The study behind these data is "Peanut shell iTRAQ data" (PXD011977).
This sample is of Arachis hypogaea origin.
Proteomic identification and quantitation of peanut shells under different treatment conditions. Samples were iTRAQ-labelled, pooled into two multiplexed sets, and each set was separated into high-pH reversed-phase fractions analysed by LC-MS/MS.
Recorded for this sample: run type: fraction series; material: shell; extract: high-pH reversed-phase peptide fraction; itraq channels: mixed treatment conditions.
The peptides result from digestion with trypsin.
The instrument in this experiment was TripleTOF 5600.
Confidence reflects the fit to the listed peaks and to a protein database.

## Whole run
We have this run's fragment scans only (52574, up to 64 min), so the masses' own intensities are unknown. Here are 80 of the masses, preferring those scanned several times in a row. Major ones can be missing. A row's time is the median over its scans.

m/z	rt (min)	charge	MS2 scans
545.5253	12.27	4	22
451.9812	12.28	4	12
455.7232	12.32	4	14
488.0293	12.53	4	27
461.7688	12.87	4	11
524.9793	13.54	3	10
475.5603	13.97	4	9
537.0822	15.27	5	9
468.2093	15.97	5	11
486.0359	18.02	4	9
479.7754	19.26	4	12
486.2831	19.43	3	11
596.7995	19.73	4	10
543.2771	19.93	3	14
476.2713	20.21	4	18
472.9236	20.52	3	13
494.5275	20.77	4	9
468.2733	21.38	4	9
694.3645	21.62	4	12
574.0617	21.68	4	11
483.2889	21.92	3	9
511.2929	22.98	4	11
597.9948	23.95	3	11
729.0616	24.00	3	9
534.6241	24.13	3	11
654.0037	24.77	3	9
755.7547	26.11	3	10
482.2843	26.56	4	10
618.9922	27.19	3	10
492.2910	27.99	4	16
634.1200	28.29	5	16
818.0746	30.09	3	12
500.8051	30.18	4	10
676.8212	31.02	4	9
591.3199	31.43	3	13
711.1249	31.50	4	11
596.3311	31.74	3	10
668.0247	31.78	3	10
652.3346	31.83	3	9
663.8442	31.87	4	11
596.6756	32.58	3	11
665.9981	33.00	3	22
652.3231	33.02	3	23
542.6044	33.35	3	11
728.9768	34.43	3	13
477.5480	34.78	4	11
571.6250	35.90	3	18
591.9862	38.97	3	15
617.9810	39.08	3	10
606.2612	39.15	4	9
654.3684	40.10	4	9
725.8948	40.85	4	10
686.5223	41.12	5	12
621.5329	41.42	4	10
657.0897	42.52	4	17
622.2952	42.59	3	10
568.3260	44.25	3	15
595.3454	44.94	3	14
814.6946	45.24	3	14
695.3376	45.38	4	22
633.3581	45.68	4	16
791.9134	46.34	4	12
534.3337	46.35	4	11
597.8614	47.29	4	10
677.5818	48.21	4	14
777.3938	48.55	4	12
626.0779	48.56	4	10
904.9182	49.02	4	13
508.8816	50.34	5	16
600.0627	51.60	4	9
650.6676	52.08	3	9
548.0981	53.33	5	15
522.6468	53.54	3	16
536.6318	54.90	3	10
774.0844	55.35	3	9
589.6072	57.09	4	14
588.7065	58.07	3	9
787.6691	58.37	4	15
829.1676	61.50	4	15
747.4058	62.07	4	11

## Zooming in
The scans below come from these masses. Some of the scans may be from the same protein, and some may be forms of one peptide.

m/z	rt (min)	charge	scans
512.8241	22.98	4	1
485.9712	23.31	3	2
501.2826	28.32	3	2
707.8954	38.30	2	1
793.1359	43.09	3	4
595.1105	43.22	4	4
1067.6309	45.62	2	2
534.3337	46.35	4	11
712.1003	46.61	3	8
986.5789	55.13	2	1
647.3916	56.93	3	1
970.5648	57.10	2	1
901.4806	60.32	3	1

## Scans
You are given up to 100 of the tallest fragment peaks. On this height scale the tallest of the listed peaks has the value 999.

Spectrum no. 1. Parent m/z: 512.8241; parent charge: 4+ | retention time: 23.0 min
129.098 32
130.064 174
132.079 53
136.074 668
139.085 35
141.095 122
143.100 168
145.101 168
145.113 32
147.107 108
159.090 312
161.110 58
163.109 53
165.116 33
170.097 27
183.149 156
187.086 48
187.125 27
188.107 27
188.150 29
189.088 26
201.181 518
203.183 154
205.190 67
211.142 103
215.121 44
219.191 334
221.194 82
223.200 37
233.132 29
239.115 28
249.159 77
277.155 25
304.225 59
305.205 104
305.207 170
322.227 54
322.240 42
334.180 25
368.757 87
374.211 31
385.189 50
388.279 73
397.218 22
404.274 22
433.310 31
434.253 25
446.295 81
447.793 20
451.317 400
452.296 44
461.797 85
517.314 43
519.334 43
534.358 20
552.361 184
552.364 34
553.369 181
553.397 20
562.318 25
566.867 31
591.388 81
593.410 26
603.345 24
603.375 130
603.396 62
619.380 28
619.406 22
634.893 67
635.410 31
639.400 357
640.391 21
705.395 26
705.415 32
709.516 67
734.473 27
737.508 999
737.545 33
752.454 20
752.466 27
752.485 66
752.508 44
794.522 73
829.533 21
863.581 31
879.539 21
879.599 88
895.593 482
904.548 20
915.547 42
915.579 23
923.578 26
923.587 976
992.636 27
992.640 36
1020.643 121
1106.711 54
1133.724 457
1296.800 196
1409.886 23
Peptide matches: {"[iTRAQ8plex]-K[iTRAQ8plex]WPLYLSTK[iTRAQ8plex]": "99%"}
Source protein: Isocitrate dehydrogenase [NADP] (Ahy_A07g032256, A0A444YCA5)
Fragment ions: 136.074: immonium Y; 159.090: immonium W; 183.149: internal PL-CO; 189.088: internal ST; 211.142: internal PL; 249.159: internal LY-CO; 277.155: internal LY; 433.310: y1-H2O; 451.317: y1; 534.358: y2-H2O; 552.364: y2; 639.400: y3; 640.391: b5-NH3^2; 709.516: a1; 734.473: y4-H2O; 737.508: b1; 752.485: y4; 895.593: a2; 915.547: y5; 923.587: b2; 992.640: a3; 1020.643: b3; 1133.724: b4; 1296.800: b5; 1409.886: b6

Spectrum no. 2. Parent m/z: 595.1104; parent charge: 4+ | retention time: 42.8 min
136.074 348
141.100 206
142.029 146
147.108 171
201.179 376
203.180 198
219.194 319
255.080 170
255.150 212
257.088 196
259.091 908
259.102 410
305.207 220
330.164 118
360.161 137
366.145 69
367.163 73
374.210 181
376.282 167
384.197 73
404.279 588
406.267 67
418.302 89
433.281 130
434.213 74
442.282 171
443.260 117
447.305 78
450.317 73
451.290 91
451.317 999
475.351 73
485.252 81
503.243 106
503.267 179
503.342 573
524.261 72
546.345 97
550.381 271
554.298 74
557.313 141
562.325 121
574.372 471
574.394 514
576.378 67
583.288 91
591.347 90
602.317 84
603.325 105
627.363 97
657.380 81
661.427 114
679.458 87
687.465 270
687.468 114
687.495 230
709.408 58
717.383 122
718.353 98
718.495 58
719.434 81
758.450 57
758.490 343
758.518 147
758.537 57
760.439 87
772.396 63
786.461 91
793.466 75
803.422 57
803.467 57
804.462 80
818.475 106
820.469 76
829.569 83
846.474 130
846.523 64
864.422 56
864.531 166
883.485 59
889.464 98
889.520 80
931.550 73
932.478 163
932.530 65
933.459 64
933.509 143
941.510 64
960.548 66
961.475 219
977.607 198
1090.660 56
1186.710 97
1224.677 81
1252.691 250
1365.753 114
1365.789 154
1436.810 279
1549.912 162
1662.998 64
Peptide matches: {"[iTRAQ8plex]-VVALAAGSNVTLLADQVK[iTRAQ8plex]": "99%"}
Source protein: 1-deoxy-D-xylulose-5-phosphate reductoisomerase (Ahy_A01g001970, A0A445EQ23)
Fragment ions: 259.102: internal GSN; 376.282: a1; 404.279: b1; 451.317: y1; 475.351: a2; 503.342: b2; 550.381: y2; 574.394: b3; 661.427: y3-NH3; 687.468: b4; 758.518: b5; 793.466: y4; 960.548: y6-NH3; 977.607: y6; 1090.660: y7; 1186.710: b10

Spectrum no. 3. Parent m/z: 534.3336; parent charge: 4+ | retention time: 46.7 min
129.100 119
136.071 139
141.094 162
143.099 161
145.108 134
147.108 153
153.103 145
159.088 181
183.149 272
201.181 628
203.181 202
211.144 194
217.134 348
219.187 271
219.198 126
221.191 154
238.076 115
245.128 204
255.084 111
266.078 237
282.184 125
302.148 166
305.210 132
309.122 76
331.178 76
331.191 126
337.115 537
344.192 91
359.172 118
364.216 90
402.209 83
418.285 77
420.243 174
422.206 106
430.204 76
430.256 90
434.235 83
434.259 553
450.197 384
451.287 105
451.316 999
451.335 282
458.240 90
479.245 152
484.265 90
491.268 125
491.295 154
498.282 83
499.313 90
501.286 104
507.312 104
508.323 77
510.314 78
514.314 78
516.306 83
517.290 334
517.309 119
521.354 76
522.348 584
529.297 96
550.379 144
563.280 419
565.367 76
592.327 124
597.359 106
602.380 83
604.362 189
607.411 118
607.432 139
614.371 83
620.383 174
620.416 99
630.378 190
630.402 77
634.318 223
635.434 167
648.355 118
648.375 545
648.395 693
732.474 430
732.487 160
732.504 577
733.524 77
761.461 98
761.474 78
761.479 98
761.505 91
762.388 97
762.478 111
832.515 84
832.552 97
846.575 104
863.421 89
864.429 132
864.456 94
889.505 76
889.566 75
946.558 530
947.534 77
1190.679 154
Peptide matches: {"[iTRAQ8plex]-ETLIAGGPFVLPLAK[iTRAQ8plex]": "99%"}
Source protein: 1-deoxy-D-xylulose-5-phosphate reductoisomerase (Ahy_A01g001970, A0A445EQ23)
Fragment ions: 282.184: internal PLA; 359.172: internal GGPF; 434.259: b1; 451.316: y1; 507.312: a2; 517.290: b2-H2O; 522.348: y2; 620.383: a3; 630.378: b3-H2O; 635.434: y3; 648.395: b3; 732.487: y4; 761.474: b4; 832.515: b5; 946.558: b7; 1190.679: b9

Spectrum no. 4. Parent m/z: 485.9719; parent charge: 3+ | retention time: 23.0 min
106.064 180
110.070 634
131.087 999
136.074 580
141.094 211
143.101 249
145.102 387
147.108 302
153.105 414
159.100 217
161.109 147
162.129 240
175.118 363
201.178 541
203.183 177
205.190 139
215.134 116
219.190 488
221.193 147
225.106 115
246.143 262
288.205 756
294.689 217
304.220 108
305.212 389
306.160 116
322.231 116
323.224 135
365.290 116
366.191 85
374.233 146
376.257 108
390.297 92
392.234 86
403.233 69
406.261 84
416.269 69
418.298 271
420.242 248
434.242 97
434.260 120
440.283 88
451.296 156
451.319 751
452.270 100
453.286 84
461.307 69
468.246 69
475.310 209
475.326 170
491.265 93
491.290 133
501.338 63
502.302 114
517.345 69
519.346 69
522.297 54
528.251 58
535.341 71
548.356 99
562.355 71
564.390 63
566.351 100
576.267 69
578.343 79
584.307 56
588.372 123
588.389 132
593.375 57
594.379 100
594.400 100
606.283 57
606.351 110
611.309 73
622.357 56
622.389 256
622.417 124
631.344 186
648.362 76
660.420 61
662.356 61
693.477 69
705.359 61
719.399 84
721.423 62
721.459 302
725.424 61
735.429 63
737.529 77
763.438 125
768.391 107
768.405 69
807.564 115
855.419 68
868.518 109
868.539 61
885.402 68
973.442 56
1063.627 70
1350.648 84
Peptide matches: {"[iTRAQ8plex]-IGFVFHK[iTRAQ8plex]": "98%"}
Source protein: Diacylglycerol kinase (Ahy_A08g039720, A0A445BX33)
Fragment ions: 110.070: immonium H; 294.689: y2^2; 305.212: tag ion; 390.297: a1; 418.298: b1; 451.319: y1; 475.326: b2; 491.290: y5^2; 588.372: y2; 594.400: a3; 622.389: b3; 721.459: b4; 868.518: b5

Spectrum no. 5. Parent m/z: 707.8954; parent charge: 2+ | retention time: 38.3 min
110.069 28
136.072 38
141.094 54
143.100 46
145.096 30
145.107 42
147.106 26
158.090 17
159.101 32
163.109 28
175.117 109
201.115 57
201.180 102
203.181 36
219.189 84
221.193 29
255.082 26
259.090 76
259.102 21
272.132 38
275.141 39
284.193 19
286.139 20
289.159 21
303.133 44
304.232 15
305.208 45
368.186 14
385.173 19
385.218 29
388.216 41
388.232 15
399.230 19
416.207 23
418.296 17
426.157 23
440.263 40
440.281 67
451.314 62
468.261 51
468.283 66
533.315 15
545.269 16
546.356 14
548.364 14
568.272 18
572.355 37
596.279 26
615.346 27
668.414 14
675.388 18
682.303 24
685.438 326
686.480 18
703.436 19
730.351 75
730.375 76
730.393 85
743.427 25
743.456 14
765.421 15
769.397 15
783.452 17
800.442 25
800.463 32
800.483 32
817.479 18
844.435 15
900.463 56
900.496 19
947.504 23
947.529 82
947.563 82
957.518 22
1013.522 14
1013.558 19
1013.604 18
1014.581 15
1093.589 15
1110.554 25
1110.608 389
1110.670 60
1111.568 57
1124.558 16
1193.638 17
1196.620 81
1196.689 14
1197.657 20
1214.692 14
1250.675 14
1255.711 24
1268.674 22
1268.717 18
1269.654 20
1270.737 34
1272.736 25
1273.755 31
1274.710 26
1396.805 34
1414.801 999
Peptide matches: {"[iTRAQ8plex]-YFDLGILNR": "99%"}
Source protein: a variant or close relative of Isocitrate dehydrogenase [NADP] (Ahy_A07g032256, A0A444YCA5)
Fragment ions: 158.090: y1-NH3; 175.117: y1; 272.132: y2-NH3; 286.139: internal DLG; 289.159: y2; 385.218: y3-NH3; 440.281: a1; 468.283: b1; 572.355: y5; 615.346: b2; 668.414: y6-NH3; 685.438: y6; 730.375: b3; 800.463: y7; 900.463: b5; 947.529: y8; 1013.558: b6; 1414.801: p

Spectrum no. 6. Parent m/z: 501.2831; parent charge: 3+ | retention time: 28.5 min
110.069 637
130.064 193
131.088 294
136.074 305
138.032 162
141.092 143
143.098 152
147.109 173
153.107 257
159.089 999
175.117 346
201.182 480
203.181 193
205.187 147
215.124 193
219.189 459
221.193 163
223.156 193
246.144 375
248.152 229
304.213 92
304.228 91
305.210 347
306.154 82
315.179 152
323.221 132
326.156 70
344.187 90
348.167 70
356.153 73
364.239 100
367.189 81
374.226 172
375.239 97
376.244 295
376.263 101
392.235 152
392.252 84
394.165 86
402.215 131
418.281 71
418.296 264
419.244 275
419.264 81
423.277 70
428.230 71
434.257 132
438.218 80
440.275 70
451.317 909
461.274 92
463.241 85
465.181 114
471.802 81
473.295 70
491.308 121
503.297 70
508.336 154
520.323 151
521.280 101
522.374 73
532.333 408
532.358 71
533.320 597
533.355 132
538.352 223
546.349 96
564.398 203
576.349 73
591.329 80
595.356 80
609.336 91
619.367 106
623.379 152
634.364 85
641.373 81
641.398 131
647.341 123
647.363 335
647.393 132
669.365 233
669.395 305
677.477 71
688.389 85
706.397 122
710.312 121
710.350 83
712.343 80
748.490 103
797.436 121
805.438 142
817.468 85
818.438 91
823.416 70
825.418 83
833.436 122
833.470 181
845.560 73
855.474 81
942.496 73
Peptide matches: {"[iTRAQ8plex]-IDNWHILMR": "99%"}
Source protein: Diacylglycerol kinase (Ahy_A08g039720, A0A445BX33)
Fragment ions: 110.069: immonium H; 159.089: immonium W; 175.117: y1; 305.210: tag ion; 306.154: y2; 402.215: y3-NH3; 418.296: b1; 419.244: y3; 428.230: y6^2; 532.333: y4; 533.320: b2; 619.367: a3; 647.363: b3; 669.395: y5; 833.436: b4; 855.474: y6

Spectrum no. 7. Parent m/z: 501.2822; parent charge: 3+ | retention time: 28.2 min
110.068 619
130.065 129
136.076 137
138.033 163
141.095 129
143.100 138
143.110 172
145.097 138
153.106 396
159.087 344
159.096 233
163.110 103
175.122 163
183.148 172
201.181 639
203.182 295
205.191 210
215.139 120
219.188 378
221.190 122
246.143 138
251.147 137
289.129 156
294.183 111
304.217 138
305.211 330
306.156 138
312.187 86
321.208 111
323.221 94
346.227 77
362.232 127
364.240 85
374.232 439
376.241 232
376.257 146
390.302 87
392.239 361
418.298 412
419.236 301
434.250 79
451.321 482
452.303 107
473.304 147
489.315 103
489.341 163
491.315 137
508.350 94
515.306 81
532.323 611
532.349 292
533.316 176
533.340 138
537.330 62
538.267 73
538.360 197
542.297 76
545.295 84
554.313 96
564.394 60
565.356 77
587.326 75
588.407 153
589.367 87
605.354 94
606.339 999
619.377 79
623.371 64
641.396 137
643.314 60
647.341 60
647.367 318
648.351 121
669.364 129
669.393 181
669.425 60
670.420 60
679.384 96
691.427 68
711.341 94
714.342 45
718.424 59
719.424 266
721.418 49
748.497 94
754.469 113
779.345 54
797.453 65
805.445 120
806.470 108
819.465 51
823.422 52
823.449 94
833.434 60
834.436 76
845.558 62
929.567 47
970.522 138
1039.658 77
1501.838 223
Same precursor as scan 6 and at about the same time. Shared peaks include that scan's b2, b3, b4, y1, y2, y3, y4 and y5.
Peptide matches: {"[iTRAQ8plex]-IDNWHILMR": "99%"}
Source protein: Diacylglycerol kinase (Ahy_A08g039720, A0A445BX33)
Fragment ions: 175.122: y1; 289.129: y2-NH3; 305.211: tag ion; 306.156: y2; 390.302: a1; 418.298: b1; 419.236: y3; 515.306: b2-H2O; 532.323: y4; 533.316: b2; 542.297: b6^2; 619.377: a3; 647.367: b3; 669.393: y5; 805.445: a4; 833.434: b4; 970.522: b5

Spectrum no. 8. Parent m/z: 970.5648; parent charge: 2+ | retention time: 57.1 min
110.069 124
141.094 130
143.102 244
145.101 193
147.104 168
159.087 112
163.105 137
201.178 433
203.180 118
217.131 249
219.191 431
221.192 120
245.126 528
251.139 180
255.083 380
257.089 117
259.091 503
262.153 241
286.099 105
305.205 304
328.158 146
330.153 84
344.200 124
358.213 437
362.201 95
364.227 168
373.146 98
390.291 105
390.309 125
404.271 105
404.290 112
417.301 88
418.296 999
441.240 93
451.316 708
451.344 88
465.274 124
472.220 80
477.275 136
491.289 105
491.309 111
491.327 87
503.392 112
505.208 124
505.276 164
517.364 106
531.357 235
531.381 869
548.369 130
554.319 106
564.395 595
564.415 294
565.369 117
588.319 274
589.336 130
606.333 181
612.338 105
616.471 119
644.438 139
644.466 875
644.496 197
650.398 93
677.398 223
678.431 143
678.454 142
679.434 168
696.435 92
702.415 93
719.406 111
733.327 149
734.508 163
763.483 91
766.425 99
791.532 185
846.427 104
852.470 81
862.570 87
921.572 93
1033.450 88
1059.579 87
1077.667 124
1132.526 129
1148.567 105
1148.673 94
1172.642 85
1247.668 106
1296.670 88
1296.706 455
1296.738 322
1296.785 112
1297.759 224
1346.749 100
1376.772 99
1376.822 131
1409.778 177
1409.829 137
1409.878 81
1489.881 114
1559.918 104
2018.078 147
Peptide matches: {"[iTRAQ8plex]-LILPFMELDIK[iTRAQ8plex]": "99%"}
Source protein: Isocitrate dehydrogenase [NADP] (Ahy_A07g032256, A0A444YCA5)
Fragment ions: 358.213: internal LPF; 390.309: a1; 418.296: b1; 451.316: y1; 503.392: a2; 505.208: internal PFME; 531.381: b2; 564.395: y2; 616.471: a3; 644.466: b3; 679.434: y3; 733.327: internal PFMELD; 921.572: y5; 1148.673: b7; 1296.706: y8; 1376.772: b9; 1409.778: y9; 1489.881: b10

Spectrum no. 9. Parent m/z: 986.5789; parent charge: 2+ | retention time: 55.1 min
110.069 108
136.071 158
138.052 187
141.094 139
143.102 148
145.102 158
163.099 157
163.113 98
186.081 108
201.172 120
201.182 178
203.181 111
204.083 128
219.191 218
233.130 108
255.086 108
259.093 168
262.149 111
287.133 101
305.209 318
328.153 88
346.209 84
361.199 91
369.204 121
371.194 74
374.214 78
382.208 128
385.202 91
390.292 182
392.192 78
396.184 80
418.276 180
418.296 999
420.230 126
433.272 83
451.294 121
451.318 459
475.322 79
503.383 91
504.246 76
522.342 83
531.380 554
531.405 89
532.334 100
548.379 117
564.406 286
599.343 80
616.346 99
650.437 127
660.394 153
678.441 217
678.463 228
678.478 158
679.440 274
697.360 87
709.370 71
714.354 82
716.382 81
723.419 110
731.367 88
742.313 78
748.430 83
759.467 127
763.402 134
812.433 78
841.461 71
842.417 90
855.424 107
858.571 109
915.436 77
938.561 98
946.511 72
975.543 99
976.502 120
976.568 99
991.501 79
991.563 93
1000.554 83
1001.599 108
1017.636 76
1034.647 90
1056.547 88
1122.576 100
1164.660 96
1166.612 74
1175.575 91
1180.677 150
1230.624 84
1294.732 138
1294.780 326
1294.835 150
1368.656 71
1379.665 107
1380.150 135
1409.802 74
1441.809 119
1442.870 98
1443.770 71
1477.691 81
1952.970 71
Peptide matches: {"[iTRAQ8plex]-LIFPYLELDIK[iTRAQ8plex]": "99%"}
Source protein: a variant or close relative of Isocitrate dehydrogenase [NADP] (Ahy_A07g032256, A0A444YCA5)
Fragment ions: 305.209: tag ion; 418.296: b1; 451.318: y1; 503.383: a2; 531.380: b2; 564.406: y2; 599.343: y7^2; 678.441: b3; 679.440: y3; 938.561: b5; 1034.647: y6; 1180.677: b7; 1294.732: y8; 1441.809: y9

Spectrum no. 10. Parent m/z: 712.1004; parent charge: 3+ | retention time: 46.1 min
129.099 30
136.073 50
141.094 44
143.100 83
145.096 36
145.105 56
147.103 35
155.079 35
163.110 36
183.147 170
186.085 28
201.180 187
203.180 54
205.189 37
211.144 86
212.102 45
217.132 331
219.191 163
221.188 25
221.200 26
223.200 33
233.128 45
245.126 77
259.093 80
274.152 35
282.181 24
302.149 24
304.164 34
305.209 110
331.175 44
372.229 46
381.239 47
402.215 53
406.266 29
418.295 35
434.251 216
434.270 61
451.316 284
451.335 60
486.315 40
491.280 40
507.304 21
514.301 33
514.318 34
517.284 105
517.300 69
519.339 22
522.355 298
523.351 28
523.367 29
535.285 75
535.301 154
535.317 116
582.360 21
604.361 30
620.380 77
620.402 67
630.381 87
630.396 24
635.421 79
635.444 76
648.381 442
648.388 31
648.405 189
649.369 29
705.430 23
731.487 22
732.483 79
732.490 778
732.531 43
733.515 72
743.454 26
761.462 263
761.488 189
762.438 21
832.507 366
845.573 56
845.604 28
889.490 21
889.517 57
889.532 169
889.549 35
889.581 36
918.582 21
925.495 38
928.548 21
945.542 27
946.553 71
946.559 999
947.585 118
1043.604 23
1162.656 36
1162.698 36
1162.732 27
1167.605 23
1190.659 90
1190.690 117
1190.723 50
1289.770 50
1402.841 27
The same neutral mass as scan 3, at another charge. Shared peaks include scan 3's b4, b5, b7, b9, y1, y2, y3 and y4.
Peptide matches: {"[iTRAQ8plex]-ETLIAGGPFVLPLAK[iTRAQ8plex]": "99%"}
Source protein: 1-deoxy-D-xylulose-5-phosphate reductoisomerase (Ahy_A01g001970, A0A445EQ23)
Fragment ions: 186.085: internal AGG; 212.102: internal GGP; 282.181: internal PLA; 302.149: internal GPF; 406.266: a1; 434.251: b1; 451.316: y1; 507.304: a2; 517.300: b2-H2O; 522.355: y2; 535.301: b2; 620.402: a3; 630.381: b3-H2O; 635.444: y3; 648.388: b3; 732.490: y4; 743.454: b4-H2O; 761.462: b4; 832.507: b5; 845.573: y5; 889.532: b6; 928.548: b7-H2O; 946.553: b7; 1043.604: b8; 1190.659: b9; 1402.841: b11

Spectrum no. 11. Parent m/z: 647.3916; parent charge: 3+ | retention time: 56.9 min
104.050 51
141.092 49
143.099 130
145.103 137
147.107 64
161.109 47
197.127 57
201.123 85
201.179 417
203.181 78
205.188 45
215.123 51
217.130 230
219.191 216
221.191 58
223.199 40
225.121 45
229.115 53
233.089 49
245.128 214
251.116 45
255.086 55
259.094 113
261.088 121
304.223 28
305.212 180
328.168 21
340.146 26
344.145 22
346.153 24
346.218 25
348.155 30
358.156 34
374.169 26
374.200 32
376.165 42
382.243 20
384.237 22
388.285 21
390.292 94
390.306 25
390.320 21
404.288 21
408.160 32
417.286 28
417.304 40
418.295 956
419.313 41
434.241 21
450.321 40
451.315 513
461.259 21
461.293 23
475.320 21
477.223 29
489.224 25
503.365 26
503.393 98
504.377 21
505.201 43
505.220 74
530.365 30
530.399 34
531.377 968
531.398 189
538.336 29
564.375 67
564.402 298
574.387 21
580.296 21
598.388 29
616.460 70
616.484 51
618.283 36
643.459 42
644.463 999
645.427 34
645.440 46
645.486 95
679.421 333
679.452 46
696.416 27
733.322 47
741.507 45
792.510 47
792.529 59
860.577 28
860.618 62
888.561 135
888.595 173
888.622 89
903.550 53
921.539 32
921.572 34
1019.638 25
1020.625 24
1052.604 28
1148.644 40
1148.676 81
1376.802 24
Same neutral mass as scan 8, in a different charge state and at about the same time. Recurring here: scan 8's b2, b3, b7, b9, y1, y2, y3 and y5.
Peptide matches: {"[iTRAQ8plex]-LILPFMELDIK[iTRAQ8plex]": "99%"}
Source protein: Isocitrate dehydrogenase [NADP] (Ahy_A07g032256, A0A444YCA5)
Fragment ions: 245.128: internal PF; 261.088: internal ME; 305.212: tag ion; 376.165: internal PFM; 390.306: a1; 408.160: internal FME; 418.295: b1; 451.315: y1; 503.393: a2; 531.377: b2; 564.402: y2; 616.460: a3; 644.463: b3; 679.421: y3; 733.322: internal PFMELD; 741.507: b4; 792.510: y4; 888.595: b5; 903.550: y5-H2O; 921.572: y5; 1019.638: b6; 1052.604: y6; 1148.676: b7; 1376.802: b9

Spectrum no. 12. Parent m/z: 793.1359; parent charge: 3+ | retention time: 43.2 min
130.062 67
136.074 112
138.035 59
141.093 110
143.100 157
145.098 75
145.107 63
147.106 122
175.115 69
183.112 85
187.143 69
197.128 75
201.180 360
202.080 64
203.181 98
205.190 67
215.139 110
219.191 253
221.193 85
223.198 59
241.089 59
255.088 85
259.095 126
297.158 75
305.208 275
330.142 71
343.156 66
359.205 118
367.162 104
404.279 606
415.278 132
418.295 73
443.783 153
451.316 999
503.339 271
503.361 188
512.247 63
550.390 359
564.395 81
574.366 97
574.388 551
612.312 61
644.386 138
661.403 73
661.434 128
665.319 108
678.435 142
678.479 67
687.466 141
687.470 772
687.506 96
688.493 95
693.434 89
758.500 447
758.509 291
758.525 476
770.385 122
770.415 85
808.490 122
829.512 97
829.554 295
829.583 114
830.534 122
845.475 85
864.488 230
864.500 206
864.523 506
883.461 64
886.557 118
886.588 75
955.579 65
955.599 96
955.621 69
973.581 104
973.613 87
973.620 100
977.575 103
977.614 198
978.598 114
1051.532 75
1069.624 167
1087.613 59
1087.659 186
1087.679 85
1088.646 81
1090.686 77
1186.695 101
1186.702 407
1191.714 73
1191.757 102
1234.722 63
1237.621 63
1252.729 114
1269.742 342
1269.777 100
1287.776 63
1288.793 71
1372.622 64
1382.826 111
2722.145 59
Same neutral mass as scan 2, at another charge and at about the same time. The peaks in common include that scan's b1, b3, b4, b5, b10, y1 and y2.
Peptide matches: {"[iTRAQ8plex]-VVALAAGSNVTLLADQVK[iTRAQ8plex]": "99%"}
Source protein: 1-deoxy-D-xylulose-5-phosphate reductoisomerase (Ahy_A01g001970, A0A445EQ23)
Fragment ions: 330.142: internal AGSN; 404.279: b1; 451.316: y1; 550.390: y2; 574.388: b3; 678.435: y3; 687.470: b4; 758.509: b5; 829.554: b6; 864.500: y5; 886.557: b7; 955.579: b8-H2O; 973.613: b8; 977.575: y6; 1069.624: b9-H2O; 1087.659: b9; 1090.686: y7; 1186.702: b10; 1191.714: y8; 1269.742: b11-H2O; 1287.776: b11; 1382.826: b12-H2O

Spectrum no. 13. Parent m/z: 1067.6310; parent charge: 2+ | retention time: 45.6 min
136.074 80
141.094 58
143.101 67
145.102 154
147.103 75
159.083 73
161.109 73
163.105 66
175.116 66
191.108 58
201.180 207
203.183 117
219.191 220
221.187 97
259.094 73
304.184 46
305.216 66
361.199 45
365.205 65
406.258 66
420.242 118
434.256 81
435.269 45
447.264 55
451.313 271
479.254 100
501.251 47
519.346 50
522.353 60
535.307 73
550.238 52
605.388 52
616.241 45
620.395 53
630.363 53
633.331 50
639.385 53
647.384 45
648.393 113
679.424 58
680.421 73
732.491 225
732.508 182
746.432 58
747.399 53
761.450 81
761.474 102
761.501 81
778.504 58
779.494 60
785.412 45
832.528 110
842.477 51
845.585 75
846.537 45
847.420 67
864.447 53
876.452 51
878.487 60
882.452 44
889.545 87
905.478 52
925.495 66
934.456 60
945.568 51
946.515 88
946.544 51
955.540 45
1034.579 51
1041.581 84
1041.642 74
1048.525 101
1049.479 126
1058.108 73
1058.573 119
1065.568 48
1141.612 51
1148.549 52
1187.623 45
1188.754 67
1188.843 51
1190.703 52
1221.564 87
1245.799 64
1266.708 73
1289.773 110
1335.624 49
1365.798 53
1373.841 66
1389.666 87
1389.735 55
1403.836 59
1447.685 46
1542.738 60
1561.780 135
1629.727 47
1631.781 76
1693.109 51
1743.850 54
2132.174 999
Same neutral mass as scan 10, in a different charge state. Shared peaks include that scan's b3, b4, b6, b7, y1, y2, y4 and y5.
Peptide matches: {"[iTRAQ8plex]-ETLIAGGPFVLPLAK[iTRAQ8plex]": "99%"}
Source protein: 1-deoxy-D-xylulose-5-phosphate reductoisomerase (Ahy_A01g001970, A0A445EQ23)
Fragment ions: 305.216: tag ion; 406.258: a1; 434.256: b1; 451.313: y1; 522.353: y2; 535.307: b2; 620.395: a3; 648.393: b3; 732.491: y4; 761.474: b4; 845.585: y5; 889.545: b6; 946.544: b7; 1188.754: y8; 1245.799: y9; 1373.841: y11

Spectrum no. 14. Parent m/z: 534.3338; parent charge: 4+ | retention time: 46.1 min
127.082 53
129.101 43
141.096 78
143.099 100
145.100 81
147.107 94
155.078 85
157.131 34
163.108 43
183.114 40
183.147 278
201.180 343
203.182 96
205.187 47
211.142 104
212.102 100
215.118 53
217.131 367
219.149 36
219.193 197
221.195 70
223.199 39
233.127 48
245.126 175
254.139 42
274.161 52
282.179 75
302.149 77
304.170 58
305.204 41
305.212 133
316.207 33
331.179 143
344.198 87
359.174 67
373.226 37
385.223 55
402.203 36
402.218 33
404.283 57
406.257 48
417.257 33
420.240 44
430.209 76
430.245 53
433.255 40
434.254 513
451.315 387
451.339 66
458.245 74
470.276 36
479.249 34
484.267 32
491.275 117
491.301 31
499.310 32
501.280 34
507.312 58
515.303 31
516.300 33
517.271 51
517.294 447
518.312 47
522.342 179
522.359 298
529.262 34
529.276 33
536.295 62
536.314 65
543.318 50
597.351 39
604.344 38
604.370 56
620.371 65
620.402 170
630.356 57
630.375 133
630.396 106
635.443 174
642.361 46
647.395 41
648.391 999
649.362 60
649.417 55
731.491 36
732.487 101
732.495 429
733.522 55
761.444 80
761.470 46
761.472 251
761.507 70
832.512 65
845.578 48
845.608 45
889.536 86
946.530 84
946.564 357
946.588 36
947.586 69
Same precursor as scan 3. Recurring here: that scan's b3, b4, b5, b7, y1, y2, y3 and y4.
Peptide matches: {"[iTRAQ8plex]-ETLIAGGPFVLPLAK[iTRAQ8plex]": "99%"}
Source protein: 1-deoxy-D-xylulose-5-phosphate reductoisomerase (Ahy_A01g001970, A0A445EQ23)
Fragment ions: 212.102: internal GGP; 302.149: internal GPF; 305.212: tag ion; 344.198: internal PFV; 359.174: internal GGPF; 406.257: a1; 434.254: b1; 451.315: y1; 507.312: a2; 517.294: b2-H2O; 522.359: y2; 620.402: a3; 630.375: b3-H2O; 635.443: y3; 648.391: b3; 732.495: y4; 761.470: b4; 832.512: b5; 845.578: y5; 889.536: b6; 946.564: b7

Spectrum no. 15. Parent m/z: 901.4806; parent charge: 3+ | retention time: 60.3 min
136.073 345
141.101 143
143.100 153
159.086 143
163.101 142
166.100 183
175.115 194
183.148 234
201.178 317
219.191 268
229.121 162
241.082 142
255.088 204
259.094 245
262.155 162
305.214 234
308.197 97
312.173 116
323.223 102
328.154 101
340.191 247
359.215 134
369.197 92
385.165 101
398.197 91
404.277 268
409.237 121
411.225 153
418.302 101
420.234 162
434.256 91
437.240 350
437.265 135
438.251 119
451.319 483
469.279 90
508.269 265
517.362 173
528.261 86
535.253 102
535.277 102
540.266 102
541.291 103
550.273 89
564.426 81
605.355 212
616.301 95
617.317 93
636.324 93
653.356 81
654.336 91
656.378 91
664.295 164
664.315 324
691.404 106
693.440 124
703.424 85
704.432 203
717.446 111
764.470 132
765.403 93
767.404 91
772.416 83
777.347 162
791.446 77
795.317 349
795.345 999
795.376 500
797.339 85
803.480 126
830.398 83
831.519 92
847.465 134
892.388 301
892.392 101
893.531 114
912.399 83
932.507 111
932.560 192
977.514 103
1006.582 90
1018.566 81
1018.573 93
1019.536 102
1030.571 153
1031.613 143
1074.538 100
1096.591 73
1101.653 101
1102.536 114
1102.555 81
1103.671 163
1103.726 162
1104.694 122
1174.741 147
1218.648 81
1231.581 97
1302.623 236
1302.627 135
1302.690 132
Peptide matches: {"[iTRAQ8plex]-DDEMPPIEAIIAPLEAELK[iTRAQ8plex]": "99%"}
Source protein: DNA gyrase subunit B (Ahy_A06g026900, A0A445CM04)
Fragment ions: 305.214: tag ion; 308.197: internal PPI; 411.225: internal PIEA; 420.234: b1; 437.240: internal PPIE; 451.319: y1; 535.277: b2; 540.266: internal PLEAE; 636.324: a3; 664.315: b3; 693.440: y3; 764.470: y4; 777.347: b4-H2O; 795.345: b4; 892.392: b5; 893.531: y5; 1074.538: a7; 1102.536: b7; 1103.671: y7; 1231.581: b8; 1302.623: b9

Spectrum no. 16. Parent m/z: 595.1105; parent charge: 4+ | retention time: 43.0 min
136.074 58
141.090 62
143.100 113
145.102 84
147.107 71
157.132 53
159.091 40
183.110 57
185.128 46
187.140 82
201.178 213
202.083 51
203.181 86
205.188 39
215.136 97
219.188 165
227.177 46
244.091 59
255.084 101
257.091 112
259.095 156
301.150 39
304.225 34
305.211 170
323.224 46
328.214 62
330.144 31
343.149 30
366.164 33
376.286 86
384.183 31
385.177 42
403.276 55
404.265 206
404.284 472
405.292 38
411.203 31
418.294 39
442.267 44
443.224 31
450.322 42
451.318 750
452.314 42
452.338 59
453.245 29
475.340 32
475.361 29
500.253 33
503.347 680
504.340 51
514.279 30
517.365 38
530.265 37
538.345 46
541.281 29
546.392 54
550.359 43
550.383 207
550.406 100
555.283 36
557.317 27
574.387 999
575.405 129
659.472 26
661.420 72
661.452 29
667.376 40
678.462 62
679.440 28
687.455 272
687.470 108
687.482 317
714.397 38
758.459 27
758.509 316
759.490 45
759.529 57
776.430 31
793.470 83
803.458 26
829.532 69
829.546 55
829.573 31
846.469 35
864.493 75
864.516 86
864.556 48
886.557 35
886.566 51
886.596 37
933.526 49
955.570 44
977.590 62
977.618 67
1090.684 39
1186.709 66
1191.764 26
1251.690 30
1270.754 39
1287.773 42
Same precursor as scan 2 and at about the same time. Recurring here: scan 2's b4, b5, b10, y1, y2, y4, y6 and y7.
Peptide matches: {"[iTRAQ8plex]-VVALAAGSNVTLLADQVK[iTRAQ8plex]": "99%"}
Source protein: 1-deoxy-D-xylulose-5-phosphate reductoisomerase (Ahy_A01g001970, A0A445EQ23)
Fragment ions: 157.132: internal AL-CO; 185.128: internal AL; 202.083: internal SN; 227.177: internal LL; 244.091: internal DQ; 301.150: internal SNV; 305.211: tag ion; 330.144: internal AGSN; 376.286: a1; 404.284: b1; 451.318: y1; 475.361: a2; 503.347: b2; 546.392: a3; 550.383: y2; 574.387: b3; 659.472: a4; 661.420: y3-NH3; 687.470: b4; 758.509: b5; 793.470: y4; 829.546: b6; 864.516: y5; 886.566: b7; 977.590: y6; 1090.684: y7; 1186.709: b10; 1287.773: b11

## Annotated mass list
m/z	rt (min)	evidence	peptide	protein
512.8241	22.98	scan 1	[iTRAQ8plex]-K[iTRAQ8plex]WPLYLSTK[iTRAQ8plex]	Isocitrate dehydrogenase [NADP] (A0A444YCA5)
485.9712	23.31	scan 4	[iTRAQ8plex]-IGFVFHK[iTRAQ8plex]	Diacylglycerol kinase (A0A445BX33)
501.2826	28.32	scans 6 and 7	[iTRAQ8plex]-IDNWHILMR	Diacylglycerol kinase (A0A445BX33)
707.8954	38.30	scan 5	[iTRAQ8plex]-YFDLGILNR	a variant or close relative of Isocitrate dehydrogenase [NADP] (A0A444YCA5)
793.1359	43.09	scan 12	[iTRAQ8plex]-VVALAAGSNVTLLADQVK[iTRAQ8plex]	1-deoxy-D-xylulose-5-phosphate reductoisomerase (A0A445EQ23)
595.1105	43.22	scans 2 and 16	[iTRAQ8plex]-VVALAAGSNVTLLADQVK[iTRAQ8plex]	1-deoxy-D-xylulose-5-phosphate reductoisomerase (A0A445EQ23)
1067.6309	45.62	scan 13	[iTRAQ8plex]-ETLIAGGPFVLPLAK[iTRAQ8plex]	1-deoxy-D-xylulose-5-phosphate reductoisomerase (A0A445EQ23)
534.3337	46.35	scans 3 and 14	[iTRAQ8plex]-ETLIAGGPFVLPLAK[iTRAQ8plex]	1-deoxy-D-xylulose-5-phosphate reductoisomerase (A0A445EQ23)
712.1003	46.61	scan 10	[iTRAQ8plex]-ETLIAGGPFVLPLAK[iTRAQ8plex]	1-deoxy-D-xylulose-5-phosphate reductoisomerase (A0A445EQ23)
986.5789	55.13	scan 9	[iTRAQ8plex]-LIFPYLELDIK[iTRAQ8plex]	a variant or close relative of Isocitrate dehydrogenase [NADP] (A0A444YCA5)
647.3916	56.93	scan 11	[iTRAQ8plex]-LILPFMELDIK[iTRAQ8plex]	Isocitrate dehydrogenase [NADP] (A0A444YCA5)
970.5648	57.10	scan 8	[iTRAQ8plex]-LILPFMELDIK[iTRAQ8plex]	Isocitrate dehydrogenase [NADP] (A0A444YCA5)
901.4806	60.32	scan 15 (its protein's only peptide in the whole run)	[iTRAQ8plex]-DDEMPPIEAIIAPLEAELK[iTRAQ8plex]	DNA gyrase subunit B (A0A445CM04) (rests on one peptide)

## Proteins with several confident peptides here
- Scans 1, 5, 8, 9 and 11: 4 peptides of Isocitrate dehydrogenase [NADP] (Ahy_A07g032256, A0A444YCA5) or of its close relatives.
- Scans 2, 3, 10, 12, 13, 14 and 16: 2 peptides of 1-deoxy-D-xylulose-5-phosphate reductoisomerase (Ahy_A01g001970, A0A445EQ23). These scans cover residues 105-122 and 201-215 of its 473 residues.
- Scans 4, 6 and 7: 2 peptides of Diacylglycerol kinase (Ahy_A08g039720, A0A445BX33). These scans cover residues 179-187 and 386-392 of its 490 residues.